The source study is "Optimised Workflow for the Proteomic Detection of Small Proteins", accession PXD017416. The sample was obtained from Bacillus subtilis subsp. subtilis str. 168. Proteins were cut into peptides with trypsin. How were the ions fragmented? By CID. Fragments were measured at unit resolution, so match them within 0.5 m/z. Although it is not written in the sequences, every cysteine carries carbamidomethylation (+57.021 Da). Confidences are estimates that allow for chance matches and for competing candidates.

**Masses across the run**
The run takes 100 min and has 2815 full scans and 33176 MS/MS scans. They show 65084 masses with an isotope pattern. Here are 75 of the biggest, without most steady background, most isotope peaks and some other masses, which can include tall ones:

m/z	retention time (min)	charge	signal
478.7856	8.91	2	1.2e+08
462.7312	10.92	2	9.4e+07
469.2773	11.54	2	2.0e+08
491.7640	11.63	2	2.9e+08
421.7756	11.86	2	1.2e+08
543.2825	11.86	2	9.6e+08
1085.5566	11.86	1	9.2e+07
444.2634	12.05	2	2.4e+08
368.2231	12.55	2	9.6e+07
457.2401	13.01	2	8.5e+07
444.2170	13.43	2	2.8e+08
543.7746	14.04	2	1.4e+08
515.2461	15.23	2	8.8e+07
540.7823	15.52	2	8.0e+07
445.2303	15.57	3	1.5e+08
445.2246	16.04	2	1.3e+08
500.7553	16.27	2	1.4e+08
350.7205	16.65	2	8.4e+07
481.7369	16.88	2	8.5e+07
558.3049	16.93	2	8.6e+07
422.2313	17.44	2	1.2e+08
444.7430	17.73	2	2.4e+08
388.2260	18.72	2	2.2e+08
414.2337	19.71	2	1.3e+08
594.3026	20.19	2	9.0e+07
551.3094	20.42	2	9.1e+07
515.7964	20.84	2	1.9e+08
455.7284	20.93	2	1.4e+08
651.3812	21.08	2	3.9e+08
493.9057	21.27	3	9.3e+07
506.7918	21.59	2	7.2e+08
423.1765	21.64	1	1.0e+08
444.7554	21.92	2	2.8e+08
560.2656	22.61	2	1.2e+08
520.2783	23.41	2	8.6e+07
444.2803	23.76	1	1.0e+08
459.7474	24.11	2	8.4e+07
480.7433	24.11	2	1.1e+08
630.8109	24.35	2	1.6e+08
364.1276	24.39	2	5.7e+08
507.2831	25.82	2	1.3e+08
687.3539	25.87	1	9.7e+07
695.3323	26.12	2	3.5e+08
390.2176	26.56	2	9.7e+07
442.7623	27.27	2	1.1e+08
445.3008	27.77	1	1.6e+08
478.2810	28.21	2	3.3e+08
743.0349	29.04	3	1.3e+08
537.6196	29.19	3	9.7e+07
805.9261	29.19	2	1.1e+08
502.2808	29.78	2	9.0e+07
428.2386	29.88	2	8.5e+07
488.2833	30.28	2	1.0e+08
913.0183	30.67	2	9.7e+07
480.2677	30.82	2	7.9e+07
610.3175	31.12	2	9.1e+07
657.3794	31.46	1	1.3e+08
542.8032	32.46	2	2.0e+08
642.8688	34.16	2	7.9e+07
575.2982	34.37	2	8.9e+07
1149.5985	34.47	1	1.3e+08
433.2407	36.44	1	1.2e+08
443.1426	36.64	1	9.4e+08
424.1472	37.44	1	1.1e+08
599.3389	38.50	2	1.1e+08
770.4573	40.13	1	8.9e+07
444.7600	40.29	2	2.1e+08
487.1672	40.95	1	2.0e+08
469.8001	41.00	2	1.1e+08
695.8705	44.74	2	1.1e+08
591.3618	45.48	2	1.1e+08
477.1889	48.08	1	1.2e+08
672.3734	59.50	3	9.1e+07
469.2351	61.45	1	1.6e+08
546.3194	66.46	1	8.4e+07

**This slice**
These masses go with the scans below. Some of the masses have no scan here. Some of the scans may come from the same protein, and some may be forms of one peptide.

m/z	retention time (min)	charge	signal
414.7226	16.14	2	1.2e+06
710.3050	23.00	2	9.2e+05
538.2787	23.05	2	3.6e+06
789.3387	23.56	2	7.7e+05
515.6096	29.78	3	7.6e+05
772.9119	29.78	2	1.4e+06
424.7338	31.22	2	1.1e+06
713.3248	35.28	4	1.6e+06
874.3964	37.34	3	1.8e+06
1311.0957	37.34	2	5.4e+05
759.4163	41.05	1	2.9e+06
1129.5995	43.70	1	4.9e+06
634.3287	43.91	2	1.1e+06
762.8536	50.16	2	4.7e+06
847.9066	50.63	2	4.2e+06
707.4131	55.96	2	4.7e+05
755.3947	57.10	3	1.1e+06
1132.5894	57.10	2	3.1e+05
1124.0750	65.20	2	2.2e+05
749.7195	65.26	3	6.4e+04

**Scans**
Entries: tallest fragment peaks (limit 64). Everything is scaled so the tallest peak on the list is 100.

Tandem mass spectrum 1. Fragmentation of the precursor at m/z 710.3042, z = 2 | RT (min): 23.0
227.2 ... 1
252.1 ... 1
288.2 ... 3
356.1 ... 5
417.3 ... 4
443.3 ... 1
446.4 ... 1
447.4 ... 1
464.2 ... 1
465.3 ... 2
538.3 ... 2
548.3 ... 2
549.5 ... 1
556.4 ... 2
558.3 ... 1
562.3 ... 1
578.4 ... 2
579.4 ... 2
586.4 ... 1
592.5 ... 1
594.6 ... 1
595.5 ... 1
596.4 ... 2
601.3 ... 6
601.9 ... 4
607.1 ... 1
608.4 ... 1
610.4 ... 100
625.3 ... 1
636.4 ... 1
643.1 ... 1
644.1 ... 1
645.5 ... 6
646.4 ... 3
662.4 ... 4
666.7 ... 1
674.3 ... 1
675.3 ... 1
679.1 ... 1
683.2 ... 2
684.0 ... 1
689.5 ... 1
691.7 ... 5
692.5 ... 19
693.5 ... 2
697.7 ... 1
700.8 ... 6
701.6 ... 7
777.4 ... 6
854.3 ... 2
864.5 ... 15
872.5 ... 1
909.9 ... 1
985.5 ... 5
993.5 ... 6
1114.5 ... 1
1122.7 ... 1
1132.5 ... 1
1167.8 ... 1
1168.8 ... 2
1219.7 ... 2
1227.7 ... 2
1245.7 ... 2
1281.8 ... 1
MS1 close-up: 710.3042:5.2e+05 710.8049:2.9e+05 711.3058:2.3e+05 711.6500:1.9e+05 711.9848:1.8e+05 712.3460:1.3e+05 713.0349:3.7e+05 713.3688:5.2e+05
Peak annotations: 288.2 = y2, 417.3 = y3, 548.3 = y4, 662.4 = y5, 777.4 = y6, 864.5 = y7, 993.5 = y8, 1219.7 = y10, 610.4 = y10^2, 645.5 = y5-17, 601.3 = y10-18^2, 985.5 = b9-18, 701.6 = prec-18^2, 646.4 = y5-17 isotope
Rank 1: EAPEESDNMEIR
Estimated probability: 99%

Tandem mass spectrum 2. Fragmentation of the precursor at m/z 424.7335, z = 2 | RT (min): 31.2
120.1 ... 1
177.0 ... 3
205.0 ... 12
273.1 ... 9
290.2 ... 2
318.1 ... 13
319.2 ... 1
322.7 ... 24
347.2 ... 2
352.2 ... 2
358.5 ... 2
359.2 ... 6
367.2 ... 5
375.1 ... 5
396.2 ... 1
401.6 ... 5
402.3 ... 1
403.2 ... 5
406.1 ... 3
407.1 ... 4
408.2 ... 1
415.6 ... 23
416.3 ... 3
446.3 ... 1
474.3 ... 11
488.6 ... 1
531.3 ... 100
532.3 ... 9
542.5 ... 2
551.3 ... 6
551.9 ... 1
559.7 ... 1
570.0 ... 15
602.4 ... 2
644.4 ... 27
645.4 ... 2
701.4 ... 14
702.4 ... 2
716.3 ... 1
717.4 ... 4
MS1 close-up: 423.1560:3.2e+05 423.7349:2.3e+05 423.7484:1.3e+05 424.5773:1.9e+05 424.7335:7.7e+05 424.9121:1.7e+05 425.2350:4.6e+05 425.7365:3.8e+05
Peak annotations: 403.2 = y3, 474.3 = y4, 531.3 = y5, 644.4 = y6, 322.7 = y6^2, 701.4 = y7, 205.0 = b2, 318.1 = b3, 375.1 = b4, 602.4 = b6, 717.4 = b7, 359.2 = b7^2, 177.0 = a2, 415.6 = prec-18^2, 532.3 = y5 isotope, 645.4 = y6 isotope, 702.4 = y7 isotope
Rank 1: FGIGARDL
Estimated probability: 99%

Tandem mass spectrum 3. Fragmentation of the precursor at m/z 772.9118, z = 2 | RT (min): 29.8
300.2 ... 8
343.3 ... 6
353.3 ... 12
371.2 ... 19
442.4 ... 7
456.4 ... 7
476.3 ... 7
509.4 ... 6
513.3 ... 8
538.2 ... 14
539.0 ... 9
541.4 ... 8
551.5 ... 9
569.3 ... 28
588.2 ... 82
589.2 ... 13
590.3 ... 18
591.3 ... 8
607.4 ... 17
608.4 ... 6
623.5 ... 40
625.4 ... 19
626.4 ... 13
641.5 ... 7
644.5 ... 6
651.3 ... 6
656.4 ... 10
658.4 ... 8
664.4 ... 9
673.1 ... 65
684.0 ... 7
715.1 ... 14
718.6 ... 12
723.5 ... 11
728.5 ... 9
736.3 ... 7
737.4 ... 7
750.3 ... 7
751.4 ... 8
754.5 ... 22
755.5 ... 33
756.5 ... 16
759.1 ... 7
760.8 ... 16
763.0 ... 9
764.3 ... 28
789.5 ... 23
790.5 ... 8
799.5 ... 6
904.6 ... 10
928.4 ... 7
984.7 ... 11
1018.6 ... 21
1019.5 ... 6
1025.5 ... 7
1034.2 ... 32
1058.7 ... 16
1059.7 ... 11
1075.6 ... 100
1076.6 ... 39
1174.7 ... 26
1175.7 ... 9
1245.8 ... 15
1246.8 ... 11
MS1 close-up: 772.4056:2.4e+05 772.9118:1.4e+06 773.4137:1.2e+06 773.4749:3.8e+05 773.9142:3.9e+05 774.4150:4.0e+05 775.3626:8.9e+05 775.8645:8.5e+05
Peak annotations: 476.3 = y4, 590.3 = y5, 718.6 = y6, 789.5 = y7, 904.6 = y8, 1018.6 = y9, 1075.6 = y10, 538.2 = y10^2, 1174.7 = y11, 588.2 = y11^2, 1245.8 = y12, 623.5 = y12^2, 673.1 = y13^2, 300.2 = b3, 371.2 = b4, 641.5 = b7, 353.3 = b4-18, 509.4 = b6-18, 343.3 = a4, 442.4 = a5, 799.5 = a9, 764.3 = prec-18^2, 591.3 = y5 isotope, 790.5 = y7 isotope, 1019.5 = y9 isotope, 1076.6 = y10 isotope, 1175.7 = y11 isotope, 1246.8 = y12 isotope
Rank 1: SIVAVGNDAKNMIGR
Estimated probability: 99%

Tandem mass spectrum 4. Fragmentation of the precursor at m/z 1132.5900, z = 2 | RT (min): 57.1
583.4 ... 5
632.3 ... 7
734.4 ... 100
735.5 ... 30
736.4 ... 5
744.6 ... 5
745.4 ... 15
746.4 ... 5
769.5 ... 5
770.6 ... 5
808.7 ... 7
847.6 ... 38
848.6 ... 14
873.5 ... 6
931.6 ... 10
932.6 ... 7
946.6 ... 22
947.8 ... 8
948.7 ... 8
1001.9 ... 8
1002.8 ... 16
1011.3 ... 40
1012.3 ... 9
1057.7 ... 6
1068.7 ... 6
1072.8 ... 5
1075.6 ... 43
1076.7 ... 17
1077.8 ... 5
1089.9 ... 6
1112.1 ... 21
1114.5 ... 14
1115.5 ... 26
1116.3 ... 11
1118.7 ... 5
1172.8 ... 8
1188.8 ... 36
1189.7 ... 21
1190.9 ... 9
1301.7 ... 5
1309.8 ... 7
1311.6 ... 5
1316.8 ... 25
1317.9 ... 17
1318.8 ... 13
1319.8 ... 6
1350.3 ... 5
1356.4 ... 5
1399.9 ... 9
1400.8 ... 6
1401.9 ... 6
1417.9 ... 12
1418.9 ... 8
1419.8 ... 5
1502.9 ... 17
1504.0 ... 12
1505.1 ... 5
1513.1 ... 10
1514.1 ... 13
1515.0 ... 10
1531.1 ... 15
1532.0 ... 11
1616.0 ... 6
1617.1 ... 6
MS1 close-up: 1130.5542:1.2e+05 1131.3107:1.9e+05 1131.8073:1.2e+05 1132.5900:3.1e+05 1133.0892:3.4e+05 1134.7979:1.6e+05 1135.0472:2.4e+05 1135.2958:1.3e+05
Peak annotations: 734.4 = y6, 847.6 = y7, 946.6 = y8, 1075.6 = y9, 1188.8 = y10, 1316.8 = y11, 1502.9 = y12, 1616.0 = y13, 808.7 = y13^2, 1011.3 = y16^2, 1068.7 = y17^2, 948.7 = b7, 1318.8 = b10, 1417.9 = b11, 1531.1 = b12, 1057.7 = y9-18, 632.3 = b5-17, 744.6 = b6-18, 745.4 = b6-17, 931.6 = b7-17, 1172.8 = b9-17, 1301.7 = b10-17, 1399.9 = b11-18, 735.5 = y6 isotope, 746.4 = b6-17 isotope, 848.6 = y7 isotope, 932.6 = b7-17 isotope, 947.8 = y8 isotope, 1317.9 = y11 isotope, 1319.8 = b10 isotope, 1418.9 = b11 isotope, 1504.0 = y12 isotope, 1532.0 = b12 isotope, 1617.1 = y13 isotope
Rank 1: QDYLELWKLEVLPGYQNR
Estimated probability: 99%

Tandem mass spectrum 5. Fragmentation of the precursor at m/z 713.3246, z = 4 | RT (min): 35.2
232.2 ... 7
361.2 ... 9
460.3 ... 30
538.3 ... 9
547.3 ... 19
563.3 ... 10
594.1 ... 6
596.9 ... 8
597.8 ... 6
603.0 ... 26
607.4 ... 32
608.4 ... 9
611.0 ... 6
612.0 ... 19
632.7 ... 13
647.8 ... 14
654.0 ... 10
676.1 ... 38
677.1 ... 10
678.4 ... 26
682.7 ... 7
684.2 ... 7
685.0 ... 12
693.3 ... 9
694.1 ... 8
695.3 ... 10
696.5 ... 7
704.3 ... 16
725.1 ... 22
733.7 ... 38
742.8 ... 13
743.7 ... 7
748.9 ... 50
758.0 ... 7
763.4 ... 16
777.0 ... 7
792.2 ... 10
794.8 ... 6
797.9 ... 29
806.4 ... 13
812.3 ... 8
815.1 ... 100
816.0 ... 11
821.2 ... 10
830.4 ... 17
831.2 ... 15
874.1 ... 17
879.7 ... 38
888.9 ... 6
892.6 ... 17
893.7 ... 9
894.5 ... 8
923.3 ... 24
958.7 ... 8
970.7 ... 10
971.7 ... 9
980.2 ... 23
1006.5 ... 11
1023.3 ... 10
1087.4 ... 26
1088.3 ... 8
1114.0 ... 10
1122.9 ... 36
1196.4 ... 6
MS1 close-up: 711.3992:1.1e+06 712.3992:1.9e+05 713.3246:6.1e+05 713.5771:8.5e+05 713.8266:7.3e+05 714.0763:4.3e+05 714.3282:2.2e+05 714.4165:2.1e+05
Peak annotations: 232.2 = y2, 1006.5 = y8, 547.3 = y9^2, 612.0 = y10^2, 676.1 = y11^2, 725.1 = y12^2, 815.1 = b16^2, 879.7 = b17^2, 923.3 = b18^2 or y17-18^2
Rank 1: TAEAIKMEIGSAEAPEESDNM[+15.9949]EIRGR
Estimated probability: 45%

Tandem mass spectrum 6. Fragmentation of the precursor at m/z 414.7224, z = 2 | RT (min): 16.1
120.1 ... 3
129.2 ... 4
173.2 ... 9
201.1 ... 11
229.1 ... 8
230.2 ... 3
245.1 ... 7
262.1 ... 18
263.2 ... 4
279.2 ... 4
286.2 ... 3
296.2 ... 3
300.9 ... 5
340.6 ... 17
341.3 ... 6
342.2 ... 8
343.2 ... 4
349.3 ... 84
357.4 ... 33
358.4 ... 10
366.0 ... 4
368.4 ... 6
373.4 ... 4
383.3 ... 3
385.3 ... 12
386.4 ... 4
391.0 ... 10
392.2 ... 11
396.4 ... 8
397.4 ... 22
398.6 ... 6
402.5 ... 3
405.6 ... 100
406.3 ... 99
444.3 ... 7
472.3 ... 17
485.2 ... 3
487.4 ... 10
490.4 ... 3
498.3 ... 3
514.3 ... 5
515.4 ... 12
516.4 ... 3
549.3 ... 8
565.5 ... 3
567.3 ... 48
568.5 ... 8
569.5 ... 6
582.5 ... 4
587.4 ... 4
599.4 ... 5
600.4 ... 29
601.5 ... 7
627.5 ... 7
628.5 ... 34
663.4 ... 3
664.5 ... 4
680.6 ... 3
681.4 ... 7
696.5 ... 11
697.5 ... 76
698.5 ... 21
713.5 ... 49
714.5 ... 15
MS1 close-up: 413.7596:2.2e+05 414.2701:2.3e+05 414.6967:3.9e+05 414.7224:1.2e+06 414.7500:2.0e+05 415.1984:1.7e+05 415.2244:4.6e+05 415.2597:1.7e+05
Peak annotations: 487.4 = y4, 600.4 = y5, 697.5 = y6, 349.3 = y6^2, 229.1 = b2, 342.2 = b3, 498.3 = b4, 599.4 = b5, 713.5 = b6, 357.4 = b6^2, 696.5 = b6-17, 201.1 = a2, 405.6 = prec-18^2, 601.5 = y5 isotope, 698.5 = y6 isotope, 714.5 = b6 isotope
Rank 1: MPIRTNP
Estimated probability: 99%

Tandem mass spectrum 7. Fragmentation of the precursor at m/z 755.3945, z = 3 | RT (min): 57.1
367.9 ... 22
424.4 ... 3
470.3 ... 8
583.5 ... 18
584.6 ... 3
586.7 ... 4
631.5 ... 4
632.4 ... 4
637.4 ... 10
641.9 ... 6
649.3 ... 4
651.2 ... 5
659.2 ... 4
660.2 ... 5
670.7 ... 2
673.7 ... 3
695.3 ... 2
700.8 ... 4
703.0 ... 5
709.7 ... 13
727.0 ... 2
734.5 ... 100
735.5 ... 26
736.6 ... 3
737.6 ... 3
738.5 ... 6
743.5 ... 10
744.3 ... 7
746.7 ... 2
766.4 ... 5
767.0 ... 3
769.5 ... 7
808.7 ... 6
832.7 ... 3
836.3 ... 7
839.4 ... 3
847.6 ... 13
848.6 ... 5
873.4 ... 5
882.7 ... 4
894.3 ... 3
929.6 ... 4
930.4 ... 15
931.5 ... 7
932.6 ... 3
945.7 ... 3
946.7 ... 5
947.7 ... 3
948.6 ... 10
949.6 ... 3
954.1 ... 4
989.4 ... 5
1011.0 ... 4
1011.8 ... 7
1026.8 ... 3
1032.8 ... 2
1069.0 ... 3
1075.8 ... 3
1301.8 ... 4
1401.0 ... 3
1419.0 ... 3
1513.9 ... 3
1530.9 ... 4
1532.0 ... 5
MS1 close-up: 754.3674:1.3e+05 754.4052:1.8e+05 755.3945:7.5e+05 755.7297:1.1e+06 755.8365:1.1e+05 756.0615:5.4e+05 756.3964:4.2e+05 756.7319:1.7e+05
Same neutral mass as scan 4, at another charge and at about the same time. Shared peaks include scan 4's b7, b12, y6, y7, y8, y9 and y13^2.
Peak annotations: 637.4 = y5, 734.5 = y6, 367.9 = y6^2, 847.6 = y7, 424.4 = y7^2, 946.7 = y8, 1075.8 = y9, 659.2 = y11^2, 808.7 = y13^2, 649.3 = b5, 948.6 = b7, 709.7 = b11^2, 1530.9 = b12, 930.4 = b7-18, 1301.8 = b10-17, 1513.9 = b12-17, 735.5 = y6 isotope, 848.6 = y7 isotope, 947.7 = y8 isotope, 949.6 = b7 isotope, 1532.0 = b12 isotope
Rank 1: QDYLELWKLEVLPGYQNR
Estimated probability: 99%

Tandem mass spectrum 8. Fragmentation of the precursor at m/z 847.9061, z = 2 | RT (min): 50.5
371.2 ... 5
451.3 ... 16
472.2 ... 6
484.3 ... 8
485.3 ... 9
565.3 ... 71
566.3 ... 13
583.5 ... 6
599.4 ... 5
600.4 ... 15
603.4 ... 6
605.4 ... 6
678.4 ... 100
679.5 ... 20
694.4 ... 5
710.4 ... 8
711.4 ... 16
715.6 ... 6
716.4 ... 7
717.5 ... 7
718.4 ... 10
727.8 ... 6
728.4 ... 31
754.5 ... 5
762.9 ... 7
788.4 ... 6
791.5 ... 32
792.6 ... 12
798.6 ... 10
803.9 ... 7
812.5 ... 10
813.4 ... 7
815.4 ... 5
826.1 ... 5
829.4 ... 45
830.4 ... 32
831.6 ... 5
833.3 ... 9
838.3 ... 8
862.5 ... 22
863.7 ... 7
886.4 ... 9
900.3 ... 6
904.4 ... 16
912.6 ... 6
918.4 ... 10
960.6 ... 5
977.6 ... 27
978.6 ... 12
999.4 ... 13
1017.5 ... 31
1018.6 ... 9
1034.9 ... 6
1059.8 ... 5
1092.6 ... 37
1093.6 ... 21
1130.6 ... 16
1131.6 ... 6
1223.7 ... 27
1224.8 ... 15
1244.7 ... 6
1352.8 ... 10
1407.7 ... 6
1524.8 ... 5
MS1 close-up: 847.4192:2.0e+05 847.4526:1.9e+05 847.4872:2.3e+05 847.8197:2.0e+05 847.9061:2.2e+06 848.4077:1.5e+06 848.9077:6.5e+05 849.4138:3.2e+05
Peak annotations: 451.3 = y3, 565.3 = y4, 678.4 = y5, 791.5 = y6, 862.5 = y7, 977.6 = y8, 1092.6 = y9, 1223.7 = y10, 1352.8 = y11, 1524.8 = y13, 762.9 = y13^2, 798.6 = y14^2, 472.2 = b5, 718.4 = b7, 833.3 = b8, 904.4 = b9, 1017.5 = b10, 1130.6 = b11, 1244.7 = b12, 1407.7 = b13, 960.6 = y8-17, 815.4 = b8-18, 886.4 = b9-18, 999.4 = b10-18, 566.3 = y4 isotope, 679.5 = y5 isotope, 792.6 = y6 isotope, 863.7 = y7 isotope, 978.6 = y8 isotope, 1018.6 = b10 isotope, 1093.6 = y9 isotope, 1131.6 = b11 isotope, 1224.8 = y10 isotope
Rank 1: VAGDEMDDAIINYIR
Estimated probability: 99%

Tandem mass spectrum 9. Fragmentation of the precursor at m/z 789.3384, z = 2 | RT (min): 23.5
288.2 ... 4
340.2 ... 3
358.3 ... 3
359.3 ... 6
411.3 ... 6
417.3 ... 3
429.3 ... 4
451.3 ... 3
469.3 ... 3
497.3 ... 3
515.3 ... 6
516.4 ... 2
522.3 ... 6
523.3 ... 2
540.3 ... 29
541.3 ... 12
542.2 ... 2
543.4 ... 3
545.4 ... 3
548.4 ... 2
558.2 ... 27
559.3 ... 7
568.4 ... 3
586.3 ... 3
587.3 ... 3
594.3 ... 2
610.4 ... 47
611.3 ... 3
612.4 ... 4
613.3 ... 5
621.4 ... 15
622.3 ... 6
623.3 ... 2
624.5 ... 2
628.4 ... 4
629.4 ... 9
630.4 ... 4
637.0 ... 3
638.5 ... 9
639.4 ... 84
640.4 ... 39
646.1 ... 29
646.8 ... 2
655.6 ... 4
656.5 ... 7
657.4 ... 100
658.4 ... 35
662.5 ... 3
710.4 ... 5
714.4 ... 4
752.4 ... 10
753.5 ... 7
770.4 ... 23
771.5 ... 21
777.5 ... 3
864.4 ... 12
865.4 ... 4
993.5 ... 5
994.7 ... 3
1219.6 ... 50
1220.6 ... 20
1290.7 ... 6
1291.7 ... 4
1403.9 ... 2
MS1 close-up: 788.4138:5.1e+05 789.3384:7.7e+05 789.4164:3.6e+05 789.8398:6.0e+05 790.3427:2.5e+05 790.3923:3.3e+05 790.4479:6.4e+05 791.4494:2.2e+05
Relative to scan 1, this peptide measures about 158.07 Da heavier. Shared peaks include scan 1's y3, y4, y5, y6, y7, y8, y10 and y10^2.
Peak annotations: 417.3 = y3, 548.4 = y4, 662.5 = y5, 777.5 = y6, 864.4 = y7, 993.5 = y8, 497.3 = y8^2, 1219.6 = y10, 610.4 = y10^2, 646.1 = y11^2, 710.4 = y12^2, 359.3 = b4, 714.4 = b7, 865.4 = y7 isotope, 994.7 = y8 isotope, 1220.6 = y10 isotope
Rank 1: SAEAPEESDNMEIR
Estimated probability: 99%

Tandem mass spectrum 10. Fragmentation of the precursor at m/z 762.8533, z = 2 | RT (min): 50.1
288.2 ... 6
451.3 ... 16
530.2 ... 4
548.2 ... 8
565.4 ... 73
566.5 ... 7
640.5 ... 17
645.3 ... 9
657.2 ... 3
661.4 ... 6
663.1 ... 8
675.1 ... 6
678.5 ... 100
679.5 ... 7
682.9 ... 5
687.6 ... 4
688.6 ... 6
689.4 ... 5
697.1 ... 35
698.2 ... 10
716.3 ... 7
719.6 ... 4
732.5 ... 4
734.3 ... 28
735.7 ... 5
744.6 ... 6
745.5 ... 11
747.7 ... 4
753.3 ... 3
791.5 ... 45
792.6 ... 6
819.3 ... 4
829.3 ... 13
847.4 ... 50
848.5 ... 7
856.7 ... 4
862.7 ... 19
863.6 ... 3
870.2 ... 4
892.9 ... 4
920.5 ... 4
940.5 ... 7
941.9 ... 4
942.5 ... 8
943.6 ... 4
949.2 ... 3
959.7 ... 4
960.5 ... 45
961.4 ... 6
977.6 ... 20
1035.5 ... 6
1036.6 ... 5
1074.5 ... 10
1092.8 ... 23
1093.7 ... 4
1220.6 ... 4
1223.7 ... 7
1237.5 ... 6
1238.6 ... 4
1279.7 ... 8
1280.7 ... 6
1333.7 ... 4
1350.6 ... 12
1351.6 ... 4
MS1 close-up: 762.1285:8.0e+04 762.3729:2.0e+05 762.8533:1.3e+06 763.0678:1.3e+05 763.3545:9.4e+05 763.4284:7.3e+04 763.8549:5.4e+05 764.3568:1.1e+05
Compared with scan 8, this peptide measures about 170.11 Da lighter. The peaks in common include scan 8's y3, y4, y5, y6, y7, y8, y9 and y10. Moved by the same mass: scan 8's b7 to 548.2 (b5 here), b8 to 663.1 (b6 here), b9 to 734.3 (b7 here), b10 to 847.4 (b8 here), b11 to 960.5 (b9 here).
Peak annotations: 288.2 = y2, 451.3 = y3, 565.4 = y4, 678.5 = y5, 791.5 = y6, 862.7 = y7, 977.6 = y8, 1092.8 = y9, 1223.7 = y10, 548.2 = b5, 663.1 = b6, 734.3 = b7, 847.4 = b8, 960.5 = b9, 1074.5 = b10, 1237.5 = b11, 1350.6 = b12, 661.4 = y5-17, 959.7 = y8-18, 530.2 = b5-18, 645.3 = b6-18, 716.3 = b7-18, 829.3 = b8-18, 942.5 = b9-18, 1220.6 = b11-17, 566.5 = y4 isotope, 679.5 = y5 isotope, 792.6 = y6 isotope, 848.5 = b8 isotope, 863.6 = y7 isotope, 943.6 = b9-18 isotope, 961.4 = b9 isotope, 1093.7 = y9 isotope, 1238.6 = b11 isotope, 1351.6 = b12 isotope
Rank 1: GDEMDDAIINYIR
Estimated probability: 99%

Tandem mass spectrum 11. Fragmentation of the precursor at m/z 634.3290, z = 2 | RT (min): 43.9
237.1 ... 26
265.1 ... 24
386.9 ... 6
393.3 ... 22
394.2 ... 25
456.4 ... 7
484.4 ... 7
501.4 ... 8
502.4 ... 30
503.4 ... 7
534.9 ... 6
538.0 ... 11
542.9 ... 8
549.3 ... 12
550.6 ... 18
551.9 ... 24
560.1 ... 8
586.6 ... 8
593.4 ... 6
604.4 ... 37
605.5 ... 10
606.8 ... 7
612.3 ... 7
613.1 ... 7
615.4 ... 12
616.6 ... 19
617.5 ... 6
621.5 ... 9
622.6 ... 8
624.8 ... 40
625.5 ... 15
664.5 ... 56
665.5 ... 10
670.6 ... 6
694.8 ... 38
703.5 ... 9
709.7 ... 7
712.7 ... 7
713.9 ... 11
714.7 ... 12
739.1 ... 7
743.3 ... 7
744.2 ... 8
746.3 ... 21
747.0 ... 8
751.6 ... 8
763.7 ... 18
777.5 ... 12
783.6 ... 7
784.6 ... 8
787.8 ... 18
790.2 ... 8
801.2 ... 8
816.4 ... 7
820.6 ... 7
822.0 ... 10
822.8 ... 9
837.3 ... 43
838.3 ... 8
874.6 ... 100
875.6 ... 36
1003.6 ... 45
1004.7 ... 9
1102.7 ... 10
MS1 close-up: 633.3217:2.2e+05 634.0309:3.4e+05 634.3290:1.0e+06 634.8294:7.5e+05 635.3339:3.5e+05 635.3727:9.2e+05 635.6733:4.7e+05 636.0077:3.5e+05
Peak annotations: 393.3 = y3, 549.3 = y5, 664.5 = y6, 777.5 = y7, 874.6 = y8, 1003.6 = y9, 394.2 = b3, 604.4 = b5, 1102.7 = b10, 551.9 = b10^2, 237.1 = a2, 265.1 = b2 or y2, 502.4 = y9^2 or b9^2, 625.5 = prec-18^2, 605.5 = b5 isotope, 665.5 = y6 isotope, 875.6 = y8 isotope, 1004.7 = y9 isotope
Rank 1: TYEPIDGVKVF
Estimated probability: 99%

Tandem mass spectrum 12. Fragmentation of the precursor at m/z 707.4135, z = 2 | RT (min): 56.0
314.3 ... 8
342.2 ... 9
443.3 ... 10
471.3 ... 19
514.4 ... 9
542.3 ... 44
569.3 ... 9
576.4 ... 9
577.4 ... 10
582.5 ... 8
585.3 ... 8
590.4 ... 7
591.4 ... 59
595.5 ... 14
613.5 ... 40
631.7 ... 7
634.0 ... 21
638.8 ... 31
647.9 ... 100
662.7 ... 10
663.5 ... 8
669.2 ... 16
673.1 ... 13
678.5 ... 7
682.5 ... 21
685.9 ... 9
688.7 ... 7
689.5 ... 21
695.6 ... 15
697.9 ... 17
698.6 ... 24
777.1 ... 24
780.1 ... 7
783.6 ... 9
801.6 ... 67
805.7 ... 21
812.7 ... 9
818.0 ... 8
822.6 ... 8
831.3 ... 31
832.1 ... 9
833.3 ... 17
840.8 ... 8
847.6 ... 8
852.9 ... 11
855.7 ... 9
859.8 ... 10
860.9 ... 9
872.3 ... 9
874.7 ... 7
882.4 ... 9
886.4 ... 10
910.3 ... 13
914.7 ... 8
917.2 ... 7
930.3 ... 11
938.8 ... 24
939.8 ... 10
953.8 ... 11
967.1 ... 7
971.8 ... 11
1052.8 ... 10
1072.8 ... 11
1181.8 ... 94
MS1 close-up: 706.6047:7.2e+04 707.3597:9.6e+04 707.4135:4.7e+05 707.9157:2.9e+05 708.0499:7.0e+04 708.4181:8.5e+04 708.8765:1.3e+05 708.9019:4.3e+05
Peak annotations: 576.4 = y5, 801.6 = y7, 914.7 = y8, 971.8 = y9, 1072.8 = y10, 342.2 = b3, 443.3 = b4, 613.5 = b6, 1052.8 = b10, 1181.8 = b11, 591.4 = b11^2, 647.9 = b12^2, 783.6 = y7-18, 595.5 = b6-18, 314.3 = a3, 698.6 = prec-18^2
Rank 1: DLLTGLPKTIEIT
Estimated probability: 99%

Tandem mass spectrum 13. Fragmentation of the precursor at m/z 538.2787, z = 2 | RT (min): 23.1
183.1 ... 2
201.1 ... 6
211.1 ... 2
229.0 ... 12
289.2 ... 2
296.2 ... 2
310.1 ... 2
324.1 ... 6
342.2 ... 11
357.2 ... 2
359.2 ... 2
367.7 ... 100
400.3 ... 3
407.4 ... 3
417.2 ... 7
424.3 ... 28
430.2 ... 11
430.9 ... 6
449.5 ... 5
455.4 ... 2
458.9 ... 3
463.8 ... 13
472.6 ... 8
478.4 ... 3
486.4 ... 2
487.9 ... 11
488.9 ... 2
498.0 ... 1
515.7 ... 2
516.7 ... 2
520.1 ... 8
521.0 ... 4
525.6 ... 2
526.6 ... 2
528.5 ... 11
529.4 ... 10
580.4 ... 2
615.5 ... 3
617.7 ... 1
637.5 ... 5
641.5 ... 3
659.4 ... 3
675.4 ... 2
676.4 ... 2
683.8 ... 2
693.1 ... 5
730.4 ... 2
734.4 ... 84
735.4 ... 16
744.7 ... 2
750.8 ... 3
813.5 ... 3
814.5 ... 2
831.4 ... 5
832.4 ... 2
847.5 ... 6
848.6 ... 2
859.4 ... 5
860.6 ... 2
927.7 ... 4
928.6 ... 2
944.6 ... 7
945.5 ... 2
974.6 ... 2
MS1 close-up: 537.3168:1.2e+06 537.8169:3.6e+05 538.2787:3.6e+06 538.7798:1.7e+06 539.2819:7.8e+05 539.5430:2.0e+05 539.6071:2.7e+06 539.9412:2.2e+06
Relative to scan 7, this peptide measures about 1188.62 Da lighter. Shared peaks include scan 7's y5, y6, y6^2, y7 and y7^2. Shifted by that mass: scan 7's b12 to 342.2 (b3 here).
Peak annotations: 289.2 = y2, 417.2 = y3, 580.4 = y4, 637.5 = y5, 734.4 = y6, 367.7 = y6^2, 847.5 = y7, 424.3 = y7^2, 229.0 = b2, 342.2 = b3, 659.4 = b6, 400.3 = y3-17, 211.1 = b2-18, 324.1 = b3-18, 478.4 = b5-18, 201.1 = a2, 735.4 = y6 isotope, 848.6 = y7 isotope
Rank 1: EVLPGYQNR
Estimated probability: 99%

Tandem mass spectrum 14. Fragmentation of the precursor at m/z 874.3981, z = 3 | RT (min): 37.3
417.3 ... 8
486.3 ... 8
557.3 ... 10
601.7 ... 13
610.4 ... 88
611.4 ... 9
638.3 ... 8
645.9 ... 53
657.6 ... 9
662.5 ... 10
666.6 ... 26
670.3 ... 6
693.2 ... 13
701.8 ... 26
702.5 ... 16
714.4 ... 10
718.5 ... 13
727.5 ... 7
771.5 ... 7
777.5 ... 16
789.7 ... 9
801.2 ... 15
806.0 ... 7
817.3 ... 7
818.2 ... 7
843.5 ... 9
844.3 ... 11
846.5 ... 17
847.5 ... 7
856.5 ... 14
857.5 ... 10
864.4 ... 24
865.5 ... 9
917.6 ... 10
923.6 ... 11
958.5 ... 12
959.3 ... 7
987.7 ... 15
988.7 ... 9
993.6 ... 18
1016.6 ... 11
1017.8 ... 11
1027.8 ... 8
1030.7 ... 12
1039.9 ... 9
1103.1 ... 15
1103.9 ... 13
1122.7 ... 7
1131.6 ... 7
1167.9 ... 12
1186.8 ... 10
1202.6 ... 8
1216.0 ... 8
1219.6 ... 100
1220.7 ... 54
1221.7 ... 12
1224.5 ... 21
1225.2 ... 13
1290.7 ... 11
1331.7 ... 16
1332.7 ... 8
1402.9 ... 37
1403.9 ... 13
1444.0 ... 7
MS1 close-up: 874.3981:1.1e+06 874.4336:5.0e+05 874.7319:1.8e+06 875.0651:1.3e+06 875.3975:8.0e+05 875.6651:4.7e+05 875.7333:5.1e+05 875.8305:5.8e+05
Against scan 9, this peptide measures about 1043.51 Da heavier. Recurring here: scan 9's y3, y5, y6, y7, y8, y10, y10^2 and y11^2. Shifted by that mass: that scan's b4 to 1402.9 (b14 here).
Peak annotations: 417.3 = y3, 662.5 = y5, 777.5 = y6, 864.4 = y7, 993.6 = y8, 1122.7 = y9, 1219.6 = y10, 610.4 = y10^2, 1290.7 = y11, 645.9 = y11^2, 789.7 = y14^2, 818.2 = y15^2, 1225.2 = y22^2, 817.3 = y22^3, 486.3 = b5, 987.7 = b9, 1131.6 = b11, 1331.7 = b13, 666.6 = b13^2, 1402.9 = b14, 1103.1 = b21^2, 1167.9 = b22^2, 1224.5 = b23^2, 727.5 = b7-18, 856.5 = b8-18, 657.6 = b13-18^2, 693.2 = b14-18^2, 806.0 = b16-18^2, 1016.6 = a10, 1202.6 = b12 or y10-17, 865.5 = y7 isotope, 988.7 = b9 isotope, 1220.7 = y10 isotope, 1332.7 = b13 isotope, 1403.9 = b14 isotope
Rank 1: TAEAIKMEIGSAEAPEESDNMEIR
Estimated probability: 99%

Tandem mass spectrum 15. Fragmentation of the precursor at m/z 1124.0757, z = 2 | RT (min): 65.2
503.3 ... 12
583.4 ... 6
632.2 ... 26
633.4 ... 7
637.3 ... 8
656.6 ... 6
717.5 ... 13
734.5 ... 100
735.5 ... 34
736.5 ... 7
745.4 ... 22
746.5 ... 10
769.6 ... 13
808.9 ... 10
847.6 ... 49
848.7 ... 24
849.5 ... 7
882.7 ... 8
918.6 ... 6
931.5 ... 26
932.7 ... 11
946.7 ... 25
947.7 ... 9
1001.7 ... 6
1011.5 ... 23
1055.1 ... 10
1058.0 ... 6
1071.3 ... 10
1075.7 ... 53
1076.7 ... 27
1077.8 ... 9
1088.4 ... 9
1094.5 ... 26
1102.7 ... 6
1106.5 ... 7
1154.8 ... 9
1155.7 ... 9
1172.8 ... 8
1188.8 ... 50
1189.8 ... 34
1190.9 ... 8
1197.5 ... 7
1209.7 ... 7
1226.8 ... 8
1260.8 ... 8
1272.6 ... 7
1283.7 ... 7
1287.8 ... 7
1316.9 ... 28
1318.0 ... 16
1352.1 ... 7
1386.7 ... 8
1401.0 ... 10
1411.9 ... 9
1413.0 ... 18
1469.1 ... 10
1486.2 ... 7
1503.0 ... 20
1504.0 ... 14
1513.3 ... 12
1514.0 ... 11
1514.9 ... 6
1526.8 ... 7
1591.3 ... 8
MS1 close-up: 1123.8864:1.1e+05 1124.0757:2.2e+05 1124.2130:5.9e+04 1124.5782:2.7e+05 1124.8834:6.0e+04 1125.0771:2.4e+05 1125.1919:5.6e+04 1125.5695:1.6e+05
Against scan 7, this peptide measures about 17.02 Da lighter. The peaks in common include scan 7's y5, y6, y7, y8, y9 and y13^2. Shifted by that mass: scan 7's b5 to 632.2, b7 to 931.5.
Peak annotations: 637.3 = y5, 734.5 = y6, 847.6 = y7, 946.7 = y8, 1075.7 = y9, 1188.8 = y10, 1316.9 = y11, 1503.0 = y12, 808.9 = y13^2, 1011.5 = y16^2, 503.3 = b4, 632.2 = b5, 745.4 = b6, 931.5 = b7, 1172.8 = b9, 1401.0 = b11, 1154.8 = b9-18, 1283.7 = b10-18, 717.5 = a6 or y6-17, 633.4 = b5 isotope, 735.5 = y6 isotope, 746.5 = b6 isotope, 848.7 = y7 isotope, 932.7 = b7 isotope, 947.7 = y8 isotope, 1076.7 = y9 isotope, 1189.8 = y10 isotope, 1318.0 = y11 isotope, 1504.0 = y12 isotope
Rank 1: [-17.0265]-QDYLELWKLEVLPGYQNR
Estimated probability: 99%

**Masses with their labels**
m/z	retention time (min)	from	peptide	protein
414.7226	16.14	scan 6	MPIRTNP	ylbP
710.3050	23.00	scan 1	EAPEESDNMEIR	mreB
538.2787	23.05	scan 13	EVLPGYQNR	ylbP
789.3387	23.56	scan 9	SAEAPEESDNMEIR	mreB
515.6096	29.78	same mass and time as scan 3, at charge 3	SIVAVGNDAKNMIGR	mreB
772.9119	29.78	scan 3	SIVAVGNDAKNMIGR	mreB
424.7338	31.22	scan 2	FGIGARDL	mreB
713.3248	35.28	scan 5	TAEAIKMEIGSAEAPEESDNM[+15.9949]EIRGR (only a guess)	mreB, if the peptide is right
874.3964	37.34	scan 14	TAEAIKMEIGSAEAPEESDNMEIR	mreB
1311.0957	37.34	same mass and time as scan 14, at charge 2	TAEAIKMEIGSAEAPEESDNMEIR	mreB
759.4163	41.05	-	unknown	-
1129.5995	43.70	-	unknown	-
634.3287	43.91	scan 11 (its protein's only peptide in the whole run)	TYEPIDGVKVF	rimP (rests on one peptide)
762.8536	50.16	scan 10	GDEMDDAIINYIR	mreB
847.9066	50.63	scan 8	VAGDEMDDAIINYIR	mreB
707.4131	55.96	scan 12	DLLTGLPKTIEIT	mreB
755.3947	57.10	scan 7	QDYLELWKLEVLPGYQNR	ylbP
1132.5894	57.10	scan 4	QDYLELWKLEVLPGYQNR	ylbP
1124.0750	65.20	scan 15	[-17.0265]-QDYLELWKLEVLPGYQNR	ylbP
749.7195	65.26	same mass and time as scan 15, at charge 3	[-17.0265]-QDYLELWKLEVLPGYQNR	ylbP

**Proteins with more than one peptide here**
- Scans 1, 2, 3, 8, 9, 10, 12 and 14: 8 peptides of Cell shape-determining protein MreB (mreB, Q01465). These scans cover residues 2-9, 43-57, 182-196, 207-230 and 233-245 of its 337 residues. Scan 5 may belong here too.
- Scans 4, 6, 7, 13 and 15: 3 peptides of Uncharacterized N-acetyltransferase YlbP (ylbP, O34468). These scans cover residues 77-94 and 109-115 of its 160 residues.